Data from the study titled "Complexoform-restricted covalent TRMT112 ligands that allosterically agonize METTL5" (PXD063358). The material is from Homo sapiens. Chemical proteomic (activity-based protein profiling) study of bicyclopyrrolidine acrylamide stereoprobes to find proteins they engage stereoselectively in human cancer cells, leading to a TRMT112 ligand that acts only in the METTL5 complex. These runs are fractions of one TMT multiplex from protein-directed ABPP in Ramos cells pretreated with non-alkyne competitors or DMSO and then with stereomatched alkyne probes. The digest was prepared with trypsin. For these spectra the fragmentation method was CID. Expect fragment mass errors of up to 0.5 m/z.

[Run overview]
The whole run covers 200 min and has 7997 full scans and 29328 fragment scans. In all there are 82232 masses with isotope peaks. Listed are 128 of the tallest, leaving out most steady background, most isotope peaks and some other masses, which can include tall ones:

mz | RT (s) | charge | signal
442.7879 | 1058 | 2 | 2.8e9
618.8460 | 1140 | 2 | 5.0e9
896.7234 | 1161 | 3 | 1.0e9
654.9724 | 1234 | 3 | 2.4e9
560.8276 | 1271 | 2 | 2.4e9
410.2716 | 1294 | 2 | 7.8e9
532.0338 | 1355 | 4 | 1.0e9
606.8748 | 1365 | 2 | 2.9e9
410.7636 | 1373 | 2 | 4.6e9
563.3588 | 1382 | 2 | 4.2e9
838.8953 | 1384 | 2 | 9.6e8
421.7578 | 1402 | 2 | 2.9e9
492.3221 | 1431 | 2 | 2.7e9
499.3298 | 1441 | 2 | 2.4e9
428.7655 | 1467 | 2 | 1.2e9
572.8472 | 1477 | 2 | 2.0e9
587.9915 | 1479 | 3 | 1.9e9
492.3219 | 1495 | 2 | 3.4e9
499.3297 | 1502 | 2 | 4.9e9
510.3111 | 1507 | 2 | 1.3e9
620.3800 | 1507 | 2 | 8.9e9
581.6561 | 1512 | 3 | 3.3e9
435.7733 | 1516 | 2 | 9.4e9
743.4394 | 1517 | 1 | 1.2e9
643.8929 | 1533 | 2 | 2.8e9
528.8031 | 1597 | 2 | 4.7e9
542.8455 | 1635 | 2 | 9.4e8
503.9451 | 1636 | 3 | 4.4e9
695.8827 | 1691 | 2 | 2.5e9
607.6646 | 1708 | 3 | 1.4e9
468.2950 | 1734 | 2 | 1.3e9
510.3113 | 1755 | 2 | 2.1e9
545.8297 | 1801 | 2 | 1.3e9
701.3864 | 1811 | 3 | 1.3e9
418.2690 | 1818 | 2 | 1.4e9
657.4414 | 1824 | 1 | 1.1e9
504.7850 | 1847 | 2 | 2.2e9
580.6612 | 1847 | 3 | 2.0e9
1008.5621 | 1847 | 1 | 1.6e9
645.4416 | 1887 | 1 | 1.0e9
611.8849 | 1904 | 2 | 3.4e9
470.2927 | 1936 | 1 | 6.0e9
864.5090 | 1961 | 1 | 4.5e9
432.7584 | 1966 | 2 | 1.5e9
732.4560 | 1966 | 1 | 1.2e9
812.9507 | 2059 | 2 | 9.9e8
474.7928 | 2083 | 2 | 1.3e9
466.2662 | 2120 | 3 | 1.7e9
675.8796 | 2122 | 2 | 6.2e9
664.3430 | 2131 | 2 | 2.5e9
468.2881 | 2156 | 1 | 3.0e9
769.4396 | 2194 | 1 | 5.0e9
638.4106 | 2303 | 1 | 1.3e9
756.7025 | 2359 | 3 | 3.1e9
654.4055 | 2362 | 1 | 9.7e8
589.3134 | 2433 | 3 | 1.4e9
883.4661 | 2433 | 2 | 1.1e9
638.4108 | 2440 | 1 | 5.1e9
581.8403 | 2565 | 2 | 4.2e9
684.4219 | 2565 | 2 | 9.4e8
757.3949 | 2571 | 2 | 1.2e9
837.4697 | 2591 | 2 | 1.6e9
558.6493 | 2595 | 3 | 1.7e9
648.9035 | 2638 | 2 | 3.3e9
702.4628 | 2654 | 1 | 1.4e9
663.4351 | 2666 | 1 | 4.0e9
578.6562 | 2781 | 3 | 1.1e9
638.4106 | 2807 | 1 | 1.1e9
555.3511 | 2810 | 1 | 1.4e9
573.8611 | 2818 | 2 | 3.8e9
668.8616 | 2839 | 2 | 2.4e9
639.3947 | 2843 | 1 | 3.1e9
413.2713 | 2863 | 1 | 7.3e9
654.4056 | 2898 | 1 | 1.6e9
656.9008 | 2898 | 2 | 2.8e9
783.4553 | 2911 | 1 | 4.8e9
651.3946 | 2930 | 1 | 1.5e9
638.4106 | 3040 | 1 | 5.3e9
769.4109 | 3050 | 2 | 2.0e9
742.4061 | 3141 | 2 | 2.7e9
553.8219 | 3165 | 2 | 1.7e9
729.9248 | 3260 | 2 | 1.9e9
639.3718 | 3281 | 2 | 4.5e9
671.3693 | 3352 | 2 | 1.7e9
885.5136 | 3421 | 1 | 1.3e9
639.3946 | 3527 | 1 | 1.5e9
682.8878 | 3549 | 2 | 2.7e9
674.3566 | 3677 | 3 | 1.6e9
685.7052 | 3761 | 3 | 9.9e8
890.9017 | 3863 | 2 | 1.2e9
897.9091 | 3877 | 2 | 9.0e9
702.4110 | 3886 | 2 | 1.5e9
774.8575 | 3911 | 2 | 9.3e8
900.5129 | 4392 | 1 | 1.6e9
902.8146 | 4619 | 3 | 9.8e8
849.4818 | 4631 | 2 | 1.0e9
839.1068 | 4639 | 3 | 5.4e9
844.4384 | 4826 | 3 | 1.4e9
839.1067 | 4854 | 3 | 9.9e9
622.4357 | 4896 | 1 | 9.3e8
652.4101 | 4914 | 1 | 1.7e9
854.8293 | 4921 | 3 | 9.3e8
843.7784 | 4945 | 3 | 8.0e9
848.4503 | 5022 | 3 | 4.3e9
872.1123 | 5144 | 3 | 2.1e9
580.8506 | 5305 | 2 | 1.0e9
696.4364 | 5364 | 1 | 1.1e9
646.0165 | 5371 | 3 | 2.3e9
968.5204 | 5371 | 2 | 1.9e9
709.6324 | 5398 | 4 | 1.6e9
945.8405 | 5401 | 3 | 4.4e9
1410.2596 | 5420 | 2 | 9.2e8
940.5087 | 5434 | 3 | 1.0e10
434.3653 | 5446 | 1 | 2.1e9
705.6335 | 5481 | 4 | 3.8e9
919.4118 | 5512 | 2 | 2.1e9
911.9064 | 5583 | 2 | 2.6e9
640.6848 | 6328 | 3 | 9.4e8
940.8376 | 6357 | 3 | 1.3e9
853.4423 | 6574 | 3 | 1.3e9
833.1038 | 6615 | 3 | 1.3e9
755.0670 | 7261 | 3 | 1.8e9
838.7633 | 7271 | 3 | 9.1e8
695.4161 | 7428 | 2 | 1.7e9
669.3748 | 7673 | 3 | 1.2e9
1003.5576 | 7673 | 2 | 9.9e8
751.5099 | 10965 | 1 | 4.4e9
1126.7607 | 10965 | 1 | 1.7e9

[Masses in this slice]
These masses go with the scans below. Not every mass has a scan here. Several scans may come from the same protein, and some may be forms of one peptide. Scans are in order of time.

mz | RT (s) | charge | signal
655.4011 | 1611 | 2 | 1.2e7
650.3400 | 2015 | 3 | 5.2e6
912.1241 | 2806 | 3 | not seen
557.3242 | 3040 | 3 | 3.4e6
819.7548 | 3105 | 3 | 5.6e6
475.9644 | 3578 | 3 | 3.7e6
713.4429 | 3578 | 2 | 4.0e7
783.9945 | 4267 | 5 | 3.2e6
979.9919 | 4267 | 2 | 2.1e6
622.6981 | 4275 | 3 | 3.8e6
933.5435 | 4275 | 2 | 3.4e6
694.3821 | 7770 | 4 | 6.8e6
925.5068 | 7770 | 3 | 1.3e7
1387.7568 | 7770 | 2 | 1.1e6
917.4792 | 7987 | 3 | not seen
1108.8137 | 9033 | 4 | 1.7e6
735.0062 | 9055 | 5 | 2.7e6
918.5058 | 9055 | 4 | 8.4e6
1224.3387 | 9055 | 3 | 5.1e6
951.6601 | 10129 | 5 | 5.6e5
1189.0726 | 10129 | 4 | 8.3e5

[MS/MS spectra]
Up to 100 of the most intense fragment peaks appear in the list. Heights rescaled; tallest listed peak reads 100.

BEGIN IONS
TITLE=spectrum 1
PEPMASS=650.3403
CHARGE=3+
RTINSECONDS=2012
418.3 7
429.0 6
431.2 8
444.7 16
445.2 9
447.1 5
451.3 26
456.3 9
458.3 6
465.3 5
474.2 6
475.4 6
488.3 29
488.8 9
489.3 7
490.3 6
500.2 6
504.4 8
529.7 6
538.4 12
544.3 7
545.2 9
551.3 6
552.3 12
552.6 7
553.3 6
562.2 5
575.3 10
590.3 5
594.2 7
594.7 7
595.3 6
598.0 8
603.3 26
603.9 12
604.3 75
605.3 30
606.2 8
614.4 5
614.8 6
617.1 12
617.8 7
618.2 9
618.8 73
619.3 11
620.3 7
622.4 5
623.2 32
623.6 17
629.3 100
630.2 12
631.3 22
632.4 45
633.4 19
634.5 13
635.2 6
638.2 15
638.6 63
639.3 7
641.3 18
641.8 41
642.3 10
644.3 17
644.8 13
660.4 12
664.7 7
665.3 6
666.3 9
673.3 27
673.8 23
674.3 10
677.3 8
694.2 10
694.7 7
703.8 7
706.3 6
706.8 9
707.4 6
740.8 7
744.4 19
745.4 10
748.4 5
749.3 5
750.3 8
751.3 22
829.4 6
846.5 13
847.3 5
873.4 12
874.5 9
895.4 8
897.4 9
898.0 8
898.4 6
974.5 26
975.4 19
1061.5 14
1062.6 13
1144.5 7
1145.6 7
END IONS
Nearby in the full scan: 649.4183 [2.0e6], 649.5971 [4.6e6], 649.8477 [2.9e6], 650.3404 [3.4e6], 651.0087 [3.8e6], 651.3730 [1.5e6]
Interpreted peaks: 431.2 y(3) +QQR; 544.3 y(4) +L; 631.3 y(5) +S; 744.4 y(6) +I; 873.4 y(7) +E; 974.5 y(8) +T; 1061.5 y(9) +S; 673.3 y(11)++ +M(ox)H; 418.3 b(1) +(tmtpro)-L; 604.3 b(3) +AD; 751.3 b(4) +M(ox); 444.7 b(5)++ +H; 603.3 b(8)++ +STE; 488.3 b(6)++ or y(8)++; 644.3 p-H2O+++; 605.3 b(3) isotope; 745.4 y(6) isotope; 874.5 y(7) isotope
Leading candidate: (tmtpro)-LADM(ox)HSTEISLQQR - 0.99
Source protein: Nuclear pore complex protein Nup155 (NUP155, O75694)

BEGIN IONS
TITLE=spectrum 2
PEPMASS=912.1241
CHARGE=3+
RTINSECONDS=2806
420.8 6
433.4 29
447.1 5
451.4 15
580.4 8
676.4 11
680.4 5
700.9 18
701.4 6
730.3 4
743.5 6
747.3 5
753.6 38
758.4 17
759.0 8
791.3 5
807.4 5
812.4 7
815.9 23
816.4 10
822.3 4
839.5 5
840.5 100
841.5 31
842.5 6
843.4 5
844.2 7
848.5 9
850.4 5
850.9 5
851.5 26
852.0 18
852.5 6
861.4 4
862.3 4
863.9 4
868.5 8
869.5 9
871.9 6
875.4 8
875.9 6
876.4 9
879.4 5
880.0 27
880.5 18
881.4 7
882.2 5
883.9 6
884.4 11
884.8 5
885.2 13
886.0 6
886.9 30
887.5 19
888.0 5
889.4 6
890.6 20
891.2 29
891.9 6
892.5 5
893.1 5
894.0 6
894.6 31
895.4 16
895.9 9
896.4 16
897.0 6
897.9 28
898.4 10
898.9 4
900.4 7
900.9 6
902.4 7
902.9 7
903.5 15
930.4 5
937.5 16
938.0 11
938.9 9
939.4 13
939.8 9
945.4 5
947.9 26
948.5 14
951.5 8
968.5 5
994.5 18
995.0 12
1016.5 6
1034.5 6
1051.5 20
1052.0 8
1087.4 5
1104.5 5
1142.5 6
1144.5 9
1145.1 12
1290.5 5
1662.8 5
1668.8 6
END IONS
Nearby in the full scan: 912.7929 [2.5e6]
Interpreted peaks: 451.4 y(1) +K(tmtpro); 580.4 y(2) +E; 743.5 y(3) +Y; 840.5 y(4) +P; 968.5 y(5) +Q; 700.9 y(6)++ +K(tmtpro); 815.9 y(8)++ +DD; 851.5 y(9)++ +A; 886.9 y(10)++ +A; 937.5 y(11)++ +T; 994.5 y(12)++ +N; 1051.5 y(13)++ +N; 1145.1 y(14)++ +W; 447.1 b(4); 747.3 b(6) +WN; 861.4 b(7) +N; 1104.5 b(10) +TAA; 884.4 b(13)++ +DDK(tmtpro); 947.9 b(14)++ +Q; 1142.5 b(17)++ +PYE; 433.4 y(1)-H2O; 951.5 y(5)-NH3; 730.3 b(6)-NH3; 945.4 b(8)-NH3; 841.5 y(4) isotope
Leading candidate: LGEM(ox)WNNTAADDK(tmtpro)QPYEK(tmtpro) - 0.99
Source protein: High mobility group protein B1 (HMGB1, P09429)

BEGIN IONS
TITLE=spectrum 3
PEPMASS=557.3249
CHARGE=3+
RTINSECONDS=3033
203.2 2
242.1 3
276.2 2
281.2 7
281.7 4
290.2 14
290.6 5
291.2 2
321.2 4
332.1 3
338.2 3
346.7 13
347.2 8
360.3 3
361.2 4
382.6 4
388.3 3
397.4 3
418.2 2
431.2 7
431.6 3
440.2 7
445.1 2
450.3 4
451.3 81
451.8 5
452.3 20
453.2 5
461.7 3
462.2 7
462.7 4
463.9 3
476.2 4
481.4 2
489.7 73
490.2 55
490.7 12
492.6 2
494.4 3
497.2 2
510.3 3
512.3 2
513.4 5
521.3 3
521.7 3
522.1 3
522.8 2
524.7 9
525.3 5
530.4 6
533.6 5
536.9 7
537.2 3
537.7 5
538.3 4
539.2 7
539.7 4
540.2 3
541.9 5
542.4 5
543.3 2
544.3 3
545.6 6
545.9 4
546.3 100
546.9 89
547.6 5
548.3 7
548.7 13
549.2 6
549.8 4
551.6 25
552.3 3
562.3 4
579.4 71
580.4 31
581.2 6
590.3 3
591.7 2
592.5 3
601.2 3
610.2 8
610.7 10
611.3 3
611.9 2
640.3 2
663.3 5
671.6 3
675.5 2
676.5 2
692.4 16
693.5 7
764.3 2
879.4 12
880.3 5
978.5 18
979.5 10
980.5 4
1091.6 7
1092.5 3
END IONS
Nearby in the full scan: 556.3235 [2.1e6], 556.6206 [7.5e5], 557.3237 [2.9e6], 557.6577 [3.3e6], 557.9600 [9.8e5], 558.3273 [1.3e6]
Interpreted peaks: 451.3 y(1) +K(tmtpro); 579.4 y(2) +Q; 290.2 y(2)++; 692.4 y(3) +L; 346.7 y(3)++; 521.3 b(2) +(tmtpro)-ES; 663.3 b(4) +AA; 764.3 b(5) +T; 879.4 b(6) +D; 978.5 b(7) +V; 489.7 b(7)++; 1091.6 b(8) +L; 546.3 b(8)++; 610.7 b(9)++ +Q; 551.6 p-H2O+++; 580.4 y(2) isotope; 693.5 y(3) isotope; 880.3 b(6) isotope; 979.5 b(7) isotope; 1092.5 b(8) isotope
Leading candidate: (tmtpro)-ESAATDVLQK(tmtpro) - 0.99
Source protein: DnaJ homolog subfamily C member 11 (DNAJC11, Q9NVH1)

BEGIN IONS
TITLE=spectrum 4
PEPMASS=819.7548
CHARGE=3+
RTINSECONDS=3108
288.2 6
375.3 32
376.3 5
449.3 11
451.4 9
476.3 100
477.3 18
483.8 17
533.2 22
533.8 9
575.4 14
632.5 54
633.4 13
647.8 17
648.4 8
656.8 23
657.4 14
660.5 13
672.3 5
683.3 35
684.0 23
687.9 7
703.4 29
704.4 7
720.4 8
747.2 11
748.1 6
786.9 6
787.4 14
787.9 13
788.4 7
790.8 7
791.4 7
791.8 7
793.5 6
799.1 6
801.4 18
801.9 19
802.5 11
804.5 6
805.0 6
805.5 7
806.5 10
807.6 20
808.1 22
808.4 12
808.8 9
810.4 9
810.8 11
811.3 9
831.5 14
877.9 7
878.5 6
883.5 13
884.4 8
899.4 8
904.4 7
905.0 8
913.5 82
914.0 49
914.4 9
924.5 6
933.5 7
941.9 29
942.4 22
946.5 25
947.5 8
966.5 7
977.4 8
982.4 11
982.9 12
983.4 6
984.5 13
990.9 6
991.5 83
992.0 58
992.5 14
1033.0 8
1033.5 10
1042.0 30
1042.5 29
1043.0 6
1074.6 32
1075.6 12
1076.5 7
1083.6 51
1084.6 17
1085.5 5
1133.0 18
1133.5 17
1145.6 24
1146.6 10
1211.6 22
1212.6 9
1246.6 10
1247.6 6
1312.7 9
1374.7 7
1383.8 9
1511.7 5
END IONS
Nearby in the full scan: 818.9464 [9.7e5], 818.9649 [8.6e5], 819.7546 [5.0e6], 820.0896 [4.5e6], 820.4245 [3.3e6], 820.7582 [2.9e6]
Interpreted peaks: 288.2 y(2) +IR; 375.3 y(3) +S; 476.3 y(4) +T; 575.4 y(5) +V; 632.5 y(6) +G; 703.4 y(7) +A; 831.5 y(8) +Q; 946.5 y(9) +D; 1074.6 y(10) +Q; 1145.6 y(11) +A; 1246.6 y(12) +T; 1374.7 y(13) +Q; 687.9 y(13)++; 787.9 y(15)++ +TV; 449.3 b(2) +(tmtpro)-GS; 720.4 b(5) +PSS; 883.5 b(6) +Y; 984.5 b(7) +T; 1083.6 b(8) +V; 1211.6 b(9) +Q; 1312.7 b(10) +T; 656.8 b(10)++; 1383.8 b(11) +A; 1511.7 b(12) +Q; 877.9 b(14)++ +DQ; 941.9 b(16)++ +AG; 991.5 b(17)++ +V; 1042.0 b(18)++ +T; 966.5 b(7)-H2O; 683.3 b(11)-H2O++; 805.0 b(13)-H2O++; 1033.0 b(18)-H2O++; 376.3 y(3) isotope; 477.3 y(4) isotope; 704.4 y(7) isotope; 884.4 b(6) isotope; 1075.6 y(10) isotope; 1084.6 b(8) isotope; 1146.6 y(11) isotope; 1212.6 b(9) isotope; 1247.6 y(12) isotope
Leading candidate: (tmtpro)-GSPSSYTVQTAQDQAGVTSIR - 0.99
Source protein: Unconventional myosin-XIX (MYO19, Q96H55)

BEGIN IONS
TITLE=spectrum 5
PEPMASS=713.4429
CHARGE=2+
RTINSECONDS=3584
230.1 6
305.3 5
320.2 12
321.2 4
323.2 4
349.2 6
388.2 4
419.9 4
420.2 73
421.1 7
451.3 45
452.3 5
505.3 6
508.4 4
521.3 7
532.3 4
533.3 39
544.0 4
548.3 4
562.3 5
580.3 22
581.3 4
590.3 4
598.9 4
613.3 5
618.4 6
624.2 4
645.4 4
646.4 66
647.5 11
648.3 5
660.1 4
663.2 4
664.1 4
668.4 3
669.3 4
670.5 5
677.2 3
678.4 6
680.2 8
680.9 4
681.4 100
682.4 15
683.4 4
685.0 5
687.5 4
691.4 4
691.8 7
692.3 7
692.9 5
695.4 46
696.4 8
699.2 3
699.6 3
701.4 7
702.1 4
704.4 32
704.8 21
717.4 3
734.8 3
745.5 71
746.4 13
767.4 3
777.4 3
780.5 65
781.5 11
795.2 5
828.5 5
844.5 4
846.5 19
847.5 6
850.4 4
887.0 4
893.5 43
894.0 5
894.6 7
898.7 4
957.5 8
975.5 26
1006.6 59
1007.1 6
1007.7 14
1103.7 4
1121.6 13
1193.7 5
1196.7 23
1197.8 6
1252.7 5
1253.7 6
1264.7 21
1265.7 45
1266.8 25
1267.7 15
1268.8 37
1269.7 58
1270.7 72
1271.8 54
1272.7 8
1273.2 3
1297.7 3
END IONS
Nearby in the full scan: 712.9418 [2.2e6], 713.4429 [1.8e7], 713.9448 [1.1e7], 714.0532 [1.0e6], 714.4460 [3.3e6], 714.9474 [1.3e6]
Interpreted peaks: 451.3 y(1) +K(tmtpro); 580.3 y(2) +E; 681.4 y(3) +T; 780.5 y(4) +V; 893.5 y(5) +L; 1006.6 y(6) +I; 420.2 b(1) +(tmtpro)-D; 533.3 b(2) +I; 646.4 b(3) +L; 745.5 b(4) +V; 846.5 b(5) +T; 975.5 b(6) +E; 828.5 b(5)-H2O; 957.5 b(6)-H2O; 505.3 a(2); 618.4 a(3); 704.4 p-H2O++; 421.1 b(1) isotope; 452.3 y(1) isotope; 581.3 y(2) isotope; 647.5 b(3) isotope; 682.4 y(3) isotope; 746.4 b(4) isotope; 781.5 y(4) isotope; 847.5 b(5) isotope
Leading candidate: (tmtpro)-DILVTEK(tmtpro) - 0.99
Source protein: Dihydroxyacetone phosphate acyltransferase (GNPAT, O15228)

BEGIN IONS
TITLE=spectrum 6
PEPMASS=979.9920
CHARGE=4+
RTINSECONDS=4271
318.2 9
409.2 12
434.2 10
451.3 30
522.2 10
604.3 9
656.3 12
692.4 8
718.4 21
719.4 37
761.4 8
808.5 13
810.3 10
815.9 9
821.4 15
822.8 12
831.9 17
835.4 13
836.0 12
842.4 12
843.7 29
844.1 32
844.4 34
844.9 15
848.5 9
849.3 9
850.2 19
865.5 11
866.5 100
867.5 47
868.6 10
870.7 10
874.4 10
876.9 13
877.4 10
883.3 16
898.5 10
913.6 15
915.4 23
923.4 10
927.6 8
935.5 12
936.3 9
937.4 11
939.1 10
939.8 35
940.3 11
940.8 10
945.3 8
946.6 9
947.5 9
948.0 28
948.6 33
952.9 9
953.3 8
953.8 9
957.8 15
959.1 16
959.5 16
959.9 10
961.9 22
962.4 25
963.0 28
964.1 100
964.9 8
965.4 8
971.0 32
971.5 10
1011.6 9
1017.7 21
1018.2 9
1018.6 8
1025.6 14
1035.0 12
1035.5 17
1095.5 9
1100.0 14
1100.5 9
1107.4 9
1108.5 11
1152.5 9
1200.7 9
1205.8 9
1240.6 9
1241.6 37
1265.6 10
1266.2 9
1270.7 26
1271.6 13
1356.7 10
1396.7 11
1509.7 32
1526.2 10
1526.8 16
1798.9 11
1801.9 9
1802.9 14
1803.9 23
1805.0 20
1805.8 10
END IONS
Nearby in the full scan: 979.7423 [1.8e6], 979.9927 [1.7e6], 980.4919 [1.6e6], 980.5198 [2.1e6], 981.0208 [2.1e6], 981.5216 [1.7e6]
Interpreted peaks: 656.3 y(5); 866.5 y(7) +PI; 1270.7 y(10) +YQI; 604.3 b(3) +(tmtpro)-GIE; 718.4 b(11)++; 1035.5 b(16)++; 1526.2 b(24)++; 1025.6 b(7)-H2O; 867.5 y(7) isotope; 1271.6 y(10) isotope
Leading candidate: (tmtpro)-GIELAVRPHSAPEYEDETM(ox)TVYQIPIHSEQR via the M+1 peak - 0.85
Source protein: Zinc phosphodiesterase ELAC protein 2 (ELAC2, Q9BQ52)

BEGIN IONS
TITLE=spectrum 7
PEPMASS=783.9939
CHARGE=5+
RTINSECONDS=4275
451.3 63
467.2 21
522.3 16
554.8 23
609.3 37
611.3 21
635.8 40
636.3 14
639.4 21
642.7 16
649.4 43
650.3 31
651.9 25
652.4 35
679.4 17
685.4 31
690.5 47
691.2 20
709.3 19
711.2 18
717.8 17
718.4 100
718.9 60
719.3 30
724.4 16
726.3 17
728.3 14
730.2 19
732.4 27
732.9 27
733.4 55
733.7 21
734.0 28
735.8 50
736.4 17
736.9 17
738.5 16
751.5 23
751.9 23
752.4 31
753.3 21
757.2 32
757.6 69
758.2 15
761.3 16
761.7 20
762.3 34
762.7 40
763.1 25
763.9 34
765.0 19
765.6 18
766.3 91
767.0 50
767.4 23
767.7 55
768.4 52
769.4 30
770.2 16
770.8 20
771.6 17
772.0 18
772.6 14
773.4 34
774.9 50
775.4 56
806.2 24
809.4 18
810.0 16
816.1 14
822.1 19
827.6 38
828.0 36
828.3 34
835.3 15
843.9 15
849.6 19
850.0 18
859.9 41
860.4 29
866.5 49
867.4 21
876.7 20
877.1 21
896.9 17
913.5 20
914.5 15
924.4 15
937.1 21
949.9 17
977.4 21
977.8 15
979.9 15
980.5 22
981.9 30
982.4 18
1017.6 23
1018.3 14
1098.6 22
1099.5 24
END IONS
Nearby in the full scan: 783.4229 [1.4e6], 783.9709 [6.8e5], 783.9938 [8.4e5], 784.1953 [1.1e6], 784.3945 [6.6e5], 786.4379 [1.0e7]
Interpreted peaks: 866.5 y(7); 924.4 y(15)++; 981.9 y(16)++ +D; 828.0 y(20)+++; 718.4 b(11)++; 867.4 y(7) isotope
Leading candidate: (tmtpro)-GIELAVRPHSAPEYEDETM(ox)TVYQIPIHSEQR - 0.99
Source protein: Zinc phosphodiesterase ELAC protein 2 (ELAC2, Q9BQ52)

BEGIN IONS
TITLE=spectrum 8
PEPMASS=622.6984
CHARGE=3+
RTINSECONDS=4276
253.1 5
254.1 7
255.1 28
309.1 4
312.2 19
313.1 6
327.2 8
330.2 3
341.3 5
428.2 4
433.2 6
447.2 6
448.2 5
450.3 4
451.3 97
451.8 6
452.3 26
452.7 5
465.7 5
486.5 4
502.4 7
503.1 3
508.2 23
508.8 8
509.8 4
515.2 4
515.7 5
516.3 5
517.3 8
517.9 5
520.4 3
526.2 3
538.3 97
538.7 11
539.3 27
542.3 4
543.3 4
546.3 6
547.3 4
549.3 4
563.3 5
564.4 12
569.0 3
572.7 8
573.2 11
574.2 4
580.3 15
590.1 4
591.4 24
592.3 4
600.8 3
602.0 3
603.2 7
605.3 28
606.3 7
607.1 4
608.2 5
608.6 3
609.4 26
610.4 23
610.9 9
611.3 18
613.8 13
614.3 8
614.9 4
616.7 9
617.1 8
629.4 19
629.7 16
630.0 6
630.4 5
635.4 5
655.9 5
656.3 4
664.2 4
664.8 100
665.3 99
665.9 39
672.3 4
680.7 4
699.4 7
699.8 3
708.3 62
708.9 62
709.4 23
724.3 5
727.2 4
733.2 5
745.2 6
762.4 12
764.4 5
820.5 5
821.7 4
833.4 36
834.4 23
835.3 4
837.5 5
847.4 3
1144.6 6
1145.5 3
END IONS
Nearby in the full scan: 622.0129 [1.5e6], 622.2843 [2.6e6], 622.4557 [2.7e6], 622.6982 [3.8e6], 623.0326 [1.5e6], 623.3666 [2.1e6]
Interpreted peaks: 451.3 y(1) +K(tmtpro); 538.3 y(2) +S; 609.4 y(3) +A; 837.5 y(5) +DL; 517.3 y(7)++ +PV; 546.3 b(2) +(tmtpro)-QL; 762.4 b(4) +SE; 833.4 b(5) +A; 1144.6 b(8) +PVD; 573.2 b(8)++; 629.4 b(9)++ +L; 664.8 b(10)++ +A; 708.3 b(11)++ +S; 591.4 y(3)-H2O; 605.3 a(3); 616.7 p-H2O+++; 592.3 y(3)-H2O isotope; 834.4 b(5) isotope; 1145.5 b(8) isotope
Leading candidate: (tmtpro)-QLSEAPVDLASK(tmtpro) - 0.99
Source protein: TERF1-interacting nuclear factor 2 (TINF2, Q9BSI4)

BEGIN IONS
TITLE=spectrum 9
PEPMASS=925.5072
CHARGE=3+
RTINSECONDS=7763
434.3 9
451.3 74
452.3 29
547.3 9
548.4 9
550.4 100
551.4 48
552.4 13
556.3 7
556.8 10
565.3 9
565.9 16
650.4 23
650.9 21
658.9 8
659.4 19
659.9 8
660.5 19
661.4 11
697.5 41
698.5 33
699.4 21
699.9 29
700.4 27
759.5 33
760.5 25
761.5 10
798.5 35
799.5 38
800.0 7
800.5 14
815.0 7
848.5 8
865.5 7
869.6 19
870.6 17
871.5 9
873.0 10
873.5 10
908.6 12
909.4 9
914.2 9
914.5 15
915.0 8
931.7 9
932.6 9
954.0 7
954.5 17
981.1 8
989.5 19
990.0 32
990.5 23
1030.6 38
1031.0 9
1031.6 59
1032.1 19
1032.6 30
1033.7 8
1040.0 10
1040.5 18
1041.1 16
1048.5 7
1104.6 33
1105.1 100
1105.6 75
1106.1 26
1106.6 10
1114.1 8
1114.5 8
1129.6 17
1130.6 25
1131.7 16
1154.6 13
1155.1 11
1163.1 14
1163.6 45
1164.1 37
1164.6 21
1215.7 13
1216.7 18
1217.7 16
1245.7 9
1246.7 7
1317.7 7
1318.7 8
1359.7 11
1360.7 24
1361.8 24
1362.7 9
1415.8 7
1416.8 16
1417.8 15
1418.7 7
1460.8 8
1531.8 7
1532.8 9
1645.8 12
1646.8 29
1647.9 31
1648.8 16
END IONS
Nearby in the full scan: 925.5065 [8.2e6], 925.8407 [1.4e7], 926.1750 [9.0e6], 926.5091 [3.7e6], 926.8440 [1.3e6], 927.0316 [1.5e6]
Interpreted peaks: 451.3 y(1) +K(tmtpro); 550.4 y(2) +V; 697.5 y(3) +F; 798.5 y(4) +T; 869.6 y(5) +A; 1032.6 y(6) +Y; 1129.6 y(7) +P; 565.3 y(7)++; 1359.7 y(9) +DD; 873.0 y(13)++; 1114.5 y(18)++; 434.3 b(1) +(tmtpro)-E; 547.3 b(2) +I; 660.5 b(3) +L; 759.5 b(4) +V; 931.7 b(6) +GD; 1030.6 b(7) +V; 1215.7 b(9) +GQ; 658.9 b(10)++ +T; 1415.8 b(11) +V; 1645.8 b(13) +DD; 989.5 b(16)++ +PYA; 452.3 y(1) isotope; 551.4 y(2) isotope; 661.4 b(3) isotope; 1033.7 y(6) isotope
Leading candidate: (tmtpro)-EILVGDVGQTVDDPYATFVK(tmtpro) - 0.99
Source protein: Cofilin-1 (CFL1, P23528)

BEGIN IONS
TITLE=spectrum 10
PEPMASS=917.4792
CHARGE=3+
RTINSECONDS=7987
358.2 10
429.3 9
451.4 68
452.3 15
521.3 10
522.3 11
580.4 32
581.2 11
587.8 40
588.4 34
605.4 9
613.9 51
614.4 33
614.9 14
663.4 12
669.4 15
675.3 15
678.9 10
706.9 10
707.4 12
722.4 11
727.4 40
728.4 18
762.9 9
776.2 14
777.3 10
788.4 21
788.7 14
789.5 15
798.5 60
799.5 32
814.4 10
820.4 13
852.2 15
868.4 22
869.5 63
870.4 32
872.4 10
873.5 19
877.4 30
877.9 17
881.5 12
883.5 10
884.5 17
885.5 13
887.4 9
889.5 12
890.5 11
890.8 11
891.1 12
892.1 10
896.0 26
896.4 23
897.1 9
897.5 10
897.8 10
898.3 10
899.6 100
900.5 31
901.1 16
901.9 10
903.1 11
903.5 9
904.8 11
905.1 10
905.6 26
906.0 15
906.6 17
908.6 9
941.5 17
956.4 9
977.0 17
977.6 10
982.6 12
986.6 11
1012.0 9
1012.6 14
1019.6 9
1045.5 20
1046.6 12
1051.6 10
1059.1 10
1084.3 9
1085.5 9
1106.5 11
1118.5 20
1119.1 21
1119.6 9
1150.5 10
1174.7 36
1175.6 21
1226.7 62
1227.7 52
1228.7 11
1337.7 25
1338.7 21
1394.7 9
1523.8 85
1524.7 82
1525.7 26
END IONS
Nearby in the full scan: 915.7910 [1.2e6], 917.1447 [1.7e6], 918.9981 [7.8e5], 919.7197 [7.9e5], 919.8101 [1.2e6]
Interpreted peaks: 451.4 y(1) +K(tmtpro); 580.4 y(2) +E; 727.4 y(3) +M(ox); 798.5 y(4) +A; 869.5 y(5) +A; 982.6 y(6) +L; 1226.7 y(8) +PF; 613.9 y(8)++; 706.9 y(10)++ +GE; 788.7 y(11)++ +Y; 675.3 b(3) +(tmtpro)-LQE; 1045.5 b(6) +LEQ; 1174.7 b(7) +E; 587.8 b(7)++; 1337.7 b(8) +Y; 1394.7 b(9) +G; 1523.8 b(10) +E; 884.5 b(12)++ +PF; 1012.0 b(15)++ +LAA; 1085.5 b(16)++ +M(ox); 899.6 b(5)-H2O; 889.5 a(5); 452.3 y(1) isotope; 581.2 y(2) isotope; 728.4 y(3) isotope; 799.5 y(4) isotope; 870.4 y(5) isotope; 900.5 b(5)-H2O isotope; 1046.6 b(6) isotope; 1175.6 b(7) isotope; 1227.7 y(8) isotope; 1338.7 b(8) isotope; 1524.7 b(10) isotope
Leading candidate: (tmtpro)-LQELEQEYGEPFLAAM(ox)EK(tmtpro) via the M+1 peak - 0.99
Source protein: TERF1-interacting nuclear factor 2 (TINF2, Q9BSI4)

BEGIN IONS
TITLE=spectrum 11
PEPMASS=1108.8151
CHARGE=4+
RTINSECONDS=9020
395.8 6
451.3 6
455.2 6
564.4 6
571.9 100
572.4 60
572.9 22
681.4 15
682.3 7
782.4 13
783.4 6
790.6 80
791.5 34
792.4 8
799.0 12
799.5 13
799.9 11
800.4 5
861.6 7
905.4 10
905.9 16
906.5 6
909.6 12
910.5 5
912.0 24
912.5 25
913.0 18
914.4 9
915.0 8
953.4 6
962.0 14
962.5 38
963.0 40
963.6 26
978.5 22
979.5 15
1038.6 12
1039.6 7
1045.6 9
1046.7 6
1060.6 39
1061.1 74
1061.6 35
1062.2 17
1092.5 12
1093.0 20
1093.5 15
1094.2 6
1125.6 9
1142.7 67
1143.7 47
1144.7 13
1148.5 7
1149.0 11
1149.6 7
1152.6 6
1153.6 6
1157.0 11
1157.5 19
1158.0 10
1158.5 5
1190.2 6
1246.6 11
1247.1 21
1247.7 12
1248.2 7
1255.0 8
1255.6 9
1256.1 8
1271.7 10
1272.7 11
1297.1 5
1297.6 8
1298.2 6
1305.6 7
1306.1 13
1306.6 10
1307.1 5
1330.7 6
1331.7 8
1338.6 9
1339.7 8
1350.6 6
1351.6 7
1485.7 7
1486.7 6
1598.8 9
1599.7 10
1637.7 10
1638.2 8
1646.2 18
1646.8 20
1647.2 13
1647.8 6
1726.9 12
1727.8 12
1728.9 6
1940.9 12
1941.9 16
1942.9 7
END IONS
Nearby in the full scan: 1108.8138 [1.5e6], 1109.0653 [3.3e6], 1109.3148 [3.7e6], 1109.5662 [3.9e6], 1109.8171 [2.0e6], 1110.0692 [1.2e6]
Interpreted peaks: 451.3 y(1) +K(tmtpro); 564.4 y(2) +L; 790.6 y(4) +PE; 395.8 y(4)++; 861.6 y(5) +A; 1045.6 y(7) +PS; 1142.7 y(8) +P; 571.9 y(8)++; 1271.7 y(9) +E; 799.0 y(12)++ +PEV; 912.0 y(14)++ +PE; 963.0 y(15)++ +T; 1060.6 y(17)++ +PV; 1247.1 y(20)++ +NEE; 909.6 b(5); 1038.6 b(6) +E; 1152.6 b(7) +N; 1338.6 b(8) +W; 1485.7 b(9) +M(ox); 1598.8 b(10) +L; 1726.9 b(11) +Q; 1940.9 b(13) +TL; 1157.5 b(16)++ +NEE; 1255.0 b(18)++ +PV; 1306.1 b(19)++ +T; 1646.2 b(25)++; 1125.6 y(18)++ or y(8)-NH3; 791.5 y(4) isotope; 910.5 b(5) isotope; 1039.6 b(6) isotope; 1046.7 y(7) isotope; 1143.7 y(8) isotope; 1339.7 b(8) isotope; 1486.7 b(9) isotope; 1599.7 b(10) isotope; 1727.8 b(11) isotope; 1941.9 b(13) isotope
Leading candidate: (tmtpro)-DFQTLENWM(ox)LQTLNEEPVTPEPEVEPPSAPELK(tmtpro) - 0.98
Source protein: Thioredoxin domain-containing protein 5 (TXNDC5, Q8NBS9)

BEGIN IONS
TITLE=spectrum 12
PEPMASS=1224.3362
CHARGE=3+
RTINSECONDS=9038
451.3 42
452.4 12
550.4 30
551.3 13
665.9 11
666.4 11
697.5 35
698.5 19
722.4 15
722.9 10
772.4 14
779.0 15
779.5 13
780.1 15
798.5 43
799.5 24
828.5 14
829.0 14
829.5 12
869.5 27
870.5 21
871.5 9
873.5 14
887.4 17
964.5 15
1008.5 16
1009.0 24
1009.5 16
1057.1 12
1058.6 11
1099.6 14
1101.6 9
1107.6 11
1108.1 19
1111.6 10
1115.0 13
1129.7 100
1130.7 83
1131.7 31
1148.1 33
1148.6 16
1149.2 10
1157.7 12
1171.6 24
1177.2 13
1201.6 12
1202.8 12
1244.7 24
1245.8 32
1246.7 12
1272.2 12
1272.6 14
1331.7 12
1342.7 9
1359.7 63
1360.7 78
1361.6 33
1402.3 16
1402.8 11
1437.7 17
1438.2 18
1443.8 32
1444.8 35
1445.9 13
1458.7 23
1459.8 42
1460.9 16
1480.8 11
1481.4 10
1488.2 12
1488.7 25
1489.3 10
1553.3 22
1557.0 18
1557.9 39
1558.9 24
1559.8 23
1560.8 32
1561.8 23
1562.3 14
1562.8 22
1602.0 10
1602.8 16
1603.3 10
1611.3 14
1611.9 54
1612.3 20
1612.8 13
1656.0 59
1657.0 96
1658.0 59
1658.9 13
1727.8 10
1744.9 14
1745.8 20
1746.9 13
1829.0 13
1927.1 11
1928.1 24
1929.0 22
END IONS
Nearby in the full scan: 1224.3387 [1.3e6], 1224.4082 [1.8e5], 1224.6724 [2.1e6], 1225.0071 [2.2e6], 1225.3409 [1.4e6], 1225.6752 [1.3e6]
Relative to scan 9, this peptide measures about 896.49 Da heavier. Recurring here: scan 9's y(1), y(2), y(3), y(4), y(5), y(7) and y(9). Shifted by that mass, divided by the ion's charge: scan 9's b(2) to 1443.8 (b(10) here), b(3) to 1557.0 (b(11) here), b(4) to 1656.0 (b(12) here), b(7) to 1927.1 (b(15) here), b(10)++ to 1107.6 (b(18)++ here).
Interpreted peaks: 451.3 y(1) +K(tmtpro); 550.4 y(2) +V; 697.5 y(3) +F; 798.5 y(4) +T; 869.5 y(5) +A; 1129.7 y(7) +PY; 1244.7 y(8) +D; 1359.7 y(9) +D; 1458.7 y(10) +V; 1559.8 y(11) +T; 1744.9 y(13) +GQ; 1008.5 y(16)++ +GDV; 1171.6 y(19)++ +ILV; 1480.8 y(22)++ +GK(tmtpro)E; 665.9 b(9)++; 1443.8 b(10) +I; 722.4 b(10)++; 1557.0 b(11) +L; 779.0 b(11)++; 1656.0 b(12) +V; 828.5 b(12)++; 1927.1 b(15) +GDV; 964.5 b(15)++; 1057.1 b(17)++ +GQ; 1107.6 b(18)++ +T; 1437.7 b(24)++; 1111.6 y(7)-H2O; 1342.7 y(9)-NH3; 1657.0 y(25)-H2O++; 1602.0 b(27)-H2O++; 452.4 y(1) isotope; 551.3 y(2) isotope; 698.5 y(3) isotope; 799.5 y(4) isotope; 1130.7 y(7) isotope; 1444.8 b(10) isotope
Leading candidate: NIILEEGK(tmtpro)EILVGDVGQTVDDPYATFVK(tmtpro) - 0.99
Source protein: Cofilin-1 (CFL1, P23528)

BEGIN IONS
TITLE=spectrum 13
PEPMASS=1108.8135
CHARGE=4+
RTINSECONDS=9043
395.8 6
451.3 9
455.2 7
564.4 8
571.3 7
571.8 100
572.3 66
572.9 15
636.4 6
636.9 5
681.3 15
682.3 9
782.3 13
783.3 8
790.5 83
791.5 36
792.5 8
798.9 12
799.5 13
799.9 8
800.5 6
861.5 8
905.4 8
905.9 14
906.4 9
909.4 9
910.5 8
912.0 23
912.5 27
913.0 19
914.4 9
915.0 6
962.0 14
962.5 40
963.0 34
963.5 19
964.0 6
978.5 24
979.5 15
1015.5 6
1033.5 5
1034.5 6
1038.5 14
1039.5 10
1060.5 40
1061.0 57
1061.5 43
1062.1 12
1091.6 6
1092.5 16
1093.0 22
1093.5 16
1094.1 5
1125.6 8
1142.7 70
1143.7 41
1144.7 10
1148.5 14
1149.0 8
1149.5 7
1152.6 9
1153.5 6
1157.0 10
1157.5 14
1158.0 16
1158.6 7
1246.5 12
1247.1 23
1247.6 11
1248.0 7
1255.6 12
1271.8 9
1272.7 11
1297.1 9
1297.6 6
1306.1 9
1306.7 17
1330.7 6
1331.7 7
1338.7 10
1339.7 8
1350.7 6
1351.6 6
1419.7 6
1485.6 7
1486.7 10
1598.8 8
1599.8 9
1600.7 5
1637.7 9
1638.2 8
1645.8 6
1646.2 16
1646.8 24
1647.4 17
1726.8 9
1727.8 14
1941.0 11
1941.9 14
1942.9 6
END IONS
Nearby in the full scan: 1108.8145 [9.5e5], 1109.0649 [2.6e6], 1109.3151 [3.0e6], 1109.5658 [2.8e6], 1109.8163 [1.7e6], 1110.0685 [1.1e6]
The same precursor as scan 11 and at about the same time. The peaks in common include scan 11's y(5), y(8), y(8)++, y(9), y(12)++, y(14)++, y(17)++ and y(20)++.
Interpreted peaks: 451.3 y(1) +K(tmtpro); 564.4 y(2) +L; 790.5 y(4) +PE; 395.8 y(4)++; 861.5 y(5) +A; 1142.7 y(8) +PPS; 571.8 y(8)++; 1271.8 y(9) +E; 636.4 y(9)++; 798.9 y(12)++ +PEV; 912.0 y(14)++ +PE; 962.5 y(15)++ +T; 1061.0 y(17)++ +PV; 1247.1 y(20)++ +NEE; 909.4 b(5); 1038.5 b(6) +E; 1152.6 b(7) +N; 1338.7 b(8) +W; 1485.6 b(9) +M(ox); 1598.8 b(10) +L; 1726.8 b(11) +Q; 1941.0 b(13) +TL; 1157.5 b(16)++ +NEE; 1255.6 b(18)++ +PV; 1306.1 b(19)++ +T; 1646.2 b(25)++; 791.5 y(4) isotope; 1039.5 b(6) isotope; 1143.7 y(8) isotope; 1153.5 b(7) isotope; 1339.7 b(8) isotope; 1599.8 b(10) isotope; 1941.9 b(13) isotope
Leading candidate: (tmtpro)-DFQTLENWM(ox)LQTLNEEPVTPEPEVEPPSAPELK(tmtpro) - 0.98
Source protein: Thioredoxin domain-containing protein 5 (TXNDC5, Q8NBS9)

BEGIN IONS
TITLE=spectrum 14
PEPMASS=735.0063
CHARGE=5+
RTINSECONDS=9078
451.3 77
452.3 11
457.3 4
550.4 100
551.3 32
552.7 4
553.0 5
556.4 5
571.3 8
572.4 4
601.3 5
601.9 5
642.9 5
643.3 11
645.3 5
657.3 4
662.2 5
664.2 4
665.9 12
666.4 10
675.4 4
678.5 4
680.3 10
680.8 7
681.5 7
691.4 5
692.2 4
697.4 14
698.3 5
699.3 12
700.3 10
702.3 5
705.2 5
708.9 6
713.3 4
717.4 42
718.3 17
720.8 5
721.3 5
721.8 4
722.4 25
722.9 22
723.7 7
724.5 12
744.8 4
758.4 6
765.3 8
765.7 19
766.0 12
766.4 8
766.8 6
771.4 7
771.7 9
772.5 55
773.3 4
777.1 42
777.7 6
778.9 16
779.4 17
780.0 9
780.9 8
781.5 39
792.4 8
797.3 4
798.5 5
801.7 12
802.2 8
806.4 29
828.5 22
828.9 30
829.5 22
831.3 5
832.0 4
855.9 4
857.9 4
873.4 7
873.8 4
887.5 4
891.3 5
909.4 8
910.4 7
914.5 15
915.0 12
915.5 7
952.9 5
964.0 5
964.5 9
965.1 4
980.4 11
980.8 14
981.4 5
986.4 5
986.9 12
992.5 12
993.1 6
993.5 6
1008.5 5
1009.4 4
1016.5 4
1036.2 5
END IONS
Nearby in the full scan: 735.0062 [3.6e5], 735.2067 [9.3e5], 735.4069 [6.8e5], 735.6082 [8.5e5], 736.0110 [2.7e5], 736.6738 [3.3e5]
The same neutral mass as scan 12, at another charge. Recurring here: scan 12's b(10)++, b(11)++, b(12)++, b(15)++, y(1), y(2), y(3) and y(4).
Interpreted peaks: 451.3 y(1) +K(tmtpro); 550.4 y(2) +V; 697.4 y(3) +F; 798.5 y(4) +T; 980.4 y(15)++; 665.9 b(9)++; 722.4 b(10)++ +I; 778.9 b(11)++ +L; 828.9 b(12)++ +V; 914.5 b(14)++ +GD; 964.5 b(15)++ +V; 992.5 b(16)++ +G; 781.5 y(4)-NH3; 680.3 y(9)++ or y(3)-NH3; 452.3 y(1) isotope; 551.3 y(2) isotope; 698.3 y(3) isotope
Leading candidate: NIILEEGK(tmtpro)EILVGDVGQTVDDPYATFVK(tmtpro) - 0.99
Source protein: Cofilin-1 (CFL1, P23528)

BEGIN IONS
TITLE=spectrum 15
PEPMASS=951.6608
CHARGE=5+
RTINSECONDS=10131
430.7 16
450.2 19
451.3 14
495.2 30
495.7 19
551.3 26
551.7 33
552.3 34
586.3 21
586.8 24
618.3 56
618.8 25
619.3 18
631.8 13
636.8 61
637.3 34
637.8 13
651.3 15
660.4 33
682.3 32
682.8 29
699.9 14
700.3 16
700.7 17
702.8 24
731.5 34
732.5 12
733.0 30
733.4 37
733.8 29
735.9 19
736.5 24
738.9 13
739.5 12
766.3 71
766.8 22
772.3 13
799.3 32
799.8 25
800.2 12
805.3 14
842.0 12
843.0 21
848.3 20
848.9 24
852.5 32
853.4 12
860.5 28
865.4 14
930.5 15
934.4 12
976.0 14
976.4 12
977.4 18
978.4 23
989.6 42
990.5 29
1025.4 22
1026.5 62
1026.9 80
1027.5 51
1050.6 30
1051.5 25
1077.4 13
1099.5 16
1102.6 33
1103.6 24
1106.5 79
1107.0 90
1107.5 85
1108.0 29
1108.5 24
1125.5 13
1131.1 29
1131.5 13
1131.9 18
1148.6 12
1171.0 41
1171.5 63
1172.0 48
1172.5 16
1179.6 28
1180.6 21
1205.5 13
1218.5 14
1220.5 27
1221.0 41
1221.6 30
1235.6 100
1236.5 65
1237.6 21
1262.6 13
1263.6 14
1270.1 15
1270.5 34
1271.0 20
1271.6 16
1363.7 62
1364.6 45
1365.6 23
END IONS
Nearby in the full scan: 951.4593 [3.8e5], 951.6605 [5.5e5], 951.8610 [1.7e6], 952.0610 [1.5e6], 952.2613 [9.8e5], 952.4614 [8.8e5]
Interpreted peaks: 450.2 y(3) +FQR; 551.3 y(4) +T; 736.5 y(6) +NA; 865.4 y(7) +E; 1025.4 y(8) +C(cam); 1235.6 y(10) +PI; 618.3 y(10)++; 1363.7 y(11) +Q; 1026.5 y(17)++; 1106.5 y(18)++ +C(cam); 1171.5 y(19)++ +E; 1221.0 y(20)++ +V; 1270.5 y(21)++ +V; 660.4 b(3) +(tmtpro)-EIL; 731.5 b(4) +A; 860.5 b(5) +E; 989.6 b(6) +E; 1102.6 b(7) +L; 1218.5 y(10)-NH3; 682.3 y(11)++ or b(9)++; 732.5 b(4) isotope; 990.5 b(6) isotope; 1103.6 b(7) isotope; 1236.5 y(10) isotope; 1364.6 y(11) isotope
Leading candidate: (tmtpro)-EILAEELC(cam)TPPDPGAAFVVVEC(cam)PDESFIQPIC(cam)ENATFQR via the M+1 peak - 0.95
Source protein: Zinc phosphodiesterase ELAC protein 2 (ELAC2, Q9BQ52)

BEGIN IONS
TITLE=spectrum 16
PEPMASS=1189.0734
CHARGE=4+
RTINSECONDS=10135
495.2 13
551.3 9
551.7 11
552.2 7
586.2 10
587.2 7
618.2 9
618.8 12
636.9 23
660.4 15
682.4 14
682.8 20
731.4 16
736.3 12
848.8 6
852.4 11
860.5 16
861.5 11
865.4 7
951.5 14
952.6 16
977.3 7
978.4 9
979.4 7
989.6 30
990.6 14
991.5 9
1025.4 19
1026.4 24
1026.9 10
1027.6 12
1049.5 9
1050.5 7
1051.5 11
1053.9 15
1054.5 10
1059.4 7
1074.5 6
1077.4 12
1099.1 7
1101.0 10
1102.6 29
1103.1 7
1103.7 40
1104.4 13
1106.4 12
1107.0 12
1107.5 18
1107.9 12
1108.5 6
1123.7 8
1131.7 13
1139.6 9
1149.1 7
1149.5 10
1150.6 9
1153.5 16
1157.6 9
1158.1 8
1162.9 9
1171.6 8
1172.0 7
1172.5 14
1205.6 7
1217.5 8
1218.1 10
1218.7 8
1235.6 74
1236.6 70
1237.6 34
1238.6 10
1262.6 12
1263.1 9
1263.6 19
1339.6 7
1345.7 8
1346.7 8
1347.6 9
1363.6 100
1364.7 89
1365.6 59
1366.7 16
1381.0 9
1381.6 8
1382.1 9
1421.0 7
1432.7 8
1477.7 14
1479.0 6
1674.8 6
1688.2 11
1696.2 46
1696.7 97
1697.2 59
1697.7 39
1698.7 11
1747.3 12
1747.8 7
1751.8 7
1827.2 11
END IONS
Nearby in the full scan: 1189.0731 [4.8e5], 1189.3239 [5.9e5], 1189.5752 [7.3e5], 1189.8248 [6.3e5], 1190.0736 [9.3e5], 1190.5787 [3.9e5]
Interpreted peaks: 551.3 y(4); 736.3 y(6) +NA; 865.4 y(7) +E; 1025.4 y(8) +C(cam); 1235.6 y(10) +PI; 1026.4 y(17)++; 660.4 b(3) +(tmtpro)-EIL; 731.4 b(4) +A; 860.5 b(5) +E; 989.6 b(6) +E; 1102.6 b(7) +L; 1262.6 b(8) +C(cam); 1157.6 b(19)++; 1217.5 y(10)-H2O; 1751.8 b(13)-H2O; 682.4 y(11)++ or b(9)++; 1363.6 y(11) or b(9); 1696.2 y(30)++ or b(28)++; 861.5 b(5) isotope; 990.6 b(6) isotope; 1236.6 y(10) isotope
Leading candidate: (tmtpro)-EILAEELC(cam)TPPDPGAAFVVVEC(cam)PDESFIQPIC(cam)ENATFQR - 0.90
Source protein: Zinc phosphodiesterase ELAC protein 2 (ELAC2, Q9BQ52)

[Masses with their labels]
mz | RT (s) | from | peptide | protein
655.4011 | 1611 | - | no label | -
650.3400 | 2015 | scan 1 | (tmtpro)-LADM(ox)HSTEISLQQR | NUP155
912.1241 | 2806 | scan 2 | LGEM(ox)WNNTAADDK(tmtpro)QPYEK(tmtpro) | HMGB1
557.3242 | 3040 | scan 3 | (tmtpro)-ESAATDVLQK(tmtpro) | DNAJC11
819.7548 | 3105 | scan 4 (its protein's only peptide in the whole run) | (tmtpro)-GSPSSYTVQTAQDQAGVTSIR | MYO19 (rests on one peptide)
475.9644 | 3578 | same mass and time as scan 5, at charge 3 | (tmtpro)-DILVTEK(tmtpro) | GNPAT
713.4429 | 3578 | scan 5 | (tmtpro)-DILVTEK(tmtpro) | GNPAT
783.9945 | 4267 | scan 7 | (tmtpro)-GIELAVRPHSAPEYEDETM(ox)TVYQIPIHSEQR | ELAC2
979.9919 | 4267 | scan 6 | (tmtpro)-GIELAVRPHSAPEYEDETM(ox)TVYQIPIHSEQR via the M+1 peak | ELAC2
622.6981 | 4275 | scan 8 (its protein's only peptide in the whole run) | (tmtpro)-QLSEAPVDLASK(tmtpro) | TINF2 (rests on one peptide)
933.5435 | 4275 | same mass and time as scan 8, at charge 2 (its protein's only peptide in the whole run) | (tmtpro)-QLSEAPVDLASK(tmtpro) | TINF2 (rests on one peptide)
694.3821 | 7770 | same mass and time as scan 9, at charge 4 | (tmtpro)-EILVGDVGQTVDDPYATFVK(tmtpro) | CFL1
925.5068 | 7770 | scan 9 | (tmtpro)-EILVGDVGQTVDDPYATFVK(tmtpro) | CFL1
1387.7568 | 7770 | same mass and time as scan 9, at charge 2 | (tmtpro)-EILVGDVGQTVDDPYATFVK(tmtpro) | CFL1
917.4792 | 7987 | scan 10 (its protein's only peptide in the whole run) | (tmtpro)-LQELEQEYGEPFLAAM(ox)EK(tmtpro) via the M+1 peak | TINF2 (rests on one peptide)
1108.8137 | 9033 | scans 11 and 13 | (tmtpro)-DFQTLENWM(ox)LQTLNEEPVTPEPEVEPPSAPELK(tmtpro) | TXNDC5
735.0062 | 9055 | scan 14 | NIILEEGK(tmtpro)EILVGDVGQTVDDPYATFVK(tmtpro) | CFL1
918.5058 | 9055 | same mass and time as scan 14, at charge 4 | NIILEEGK(tmtpro)EILVGDVGQTVDDPYATFVK(tmtpro) | CFL1
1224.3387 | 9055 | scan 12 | NIILEEGK(tmtpro)EILVGDVGQTVDDPYATFVK(tmtpro) | CFL1
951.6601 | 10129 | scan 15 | (tmtpro)-EILAEELC(cam)TPPDPGAAFVVVEC(cam)PDESFIQPIC(cam)ENATFQR via the M+1 peak | ELAC2
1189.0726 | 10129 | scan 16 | (tmtpro)-EILAEELC(cam)TPPDPGAAFVVVEC(cam)PDESFIQPIC(cam)ENATFQR | ELAC2

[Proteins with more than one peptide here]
- Scans 6, 7, 15 and 16: 2 peptides of Zinc phosphodiesterase ELAC protein 2 (ELAC2, Q9BQ52). These scans cover residues 160-190 and 290-328 of its 826 residues.
- Scans 8 and 10: 2 peptides of TERF1-interacting nuclear factor 2 (TINF2, Q9BSI4). These scans cover residues 120-149 of its 451 residues.
- Scans 9, 12 and 14: 2 peptides of Cofilin-1 (CFL1, P23528). These scans cover residues 46-73 of its 166 residues.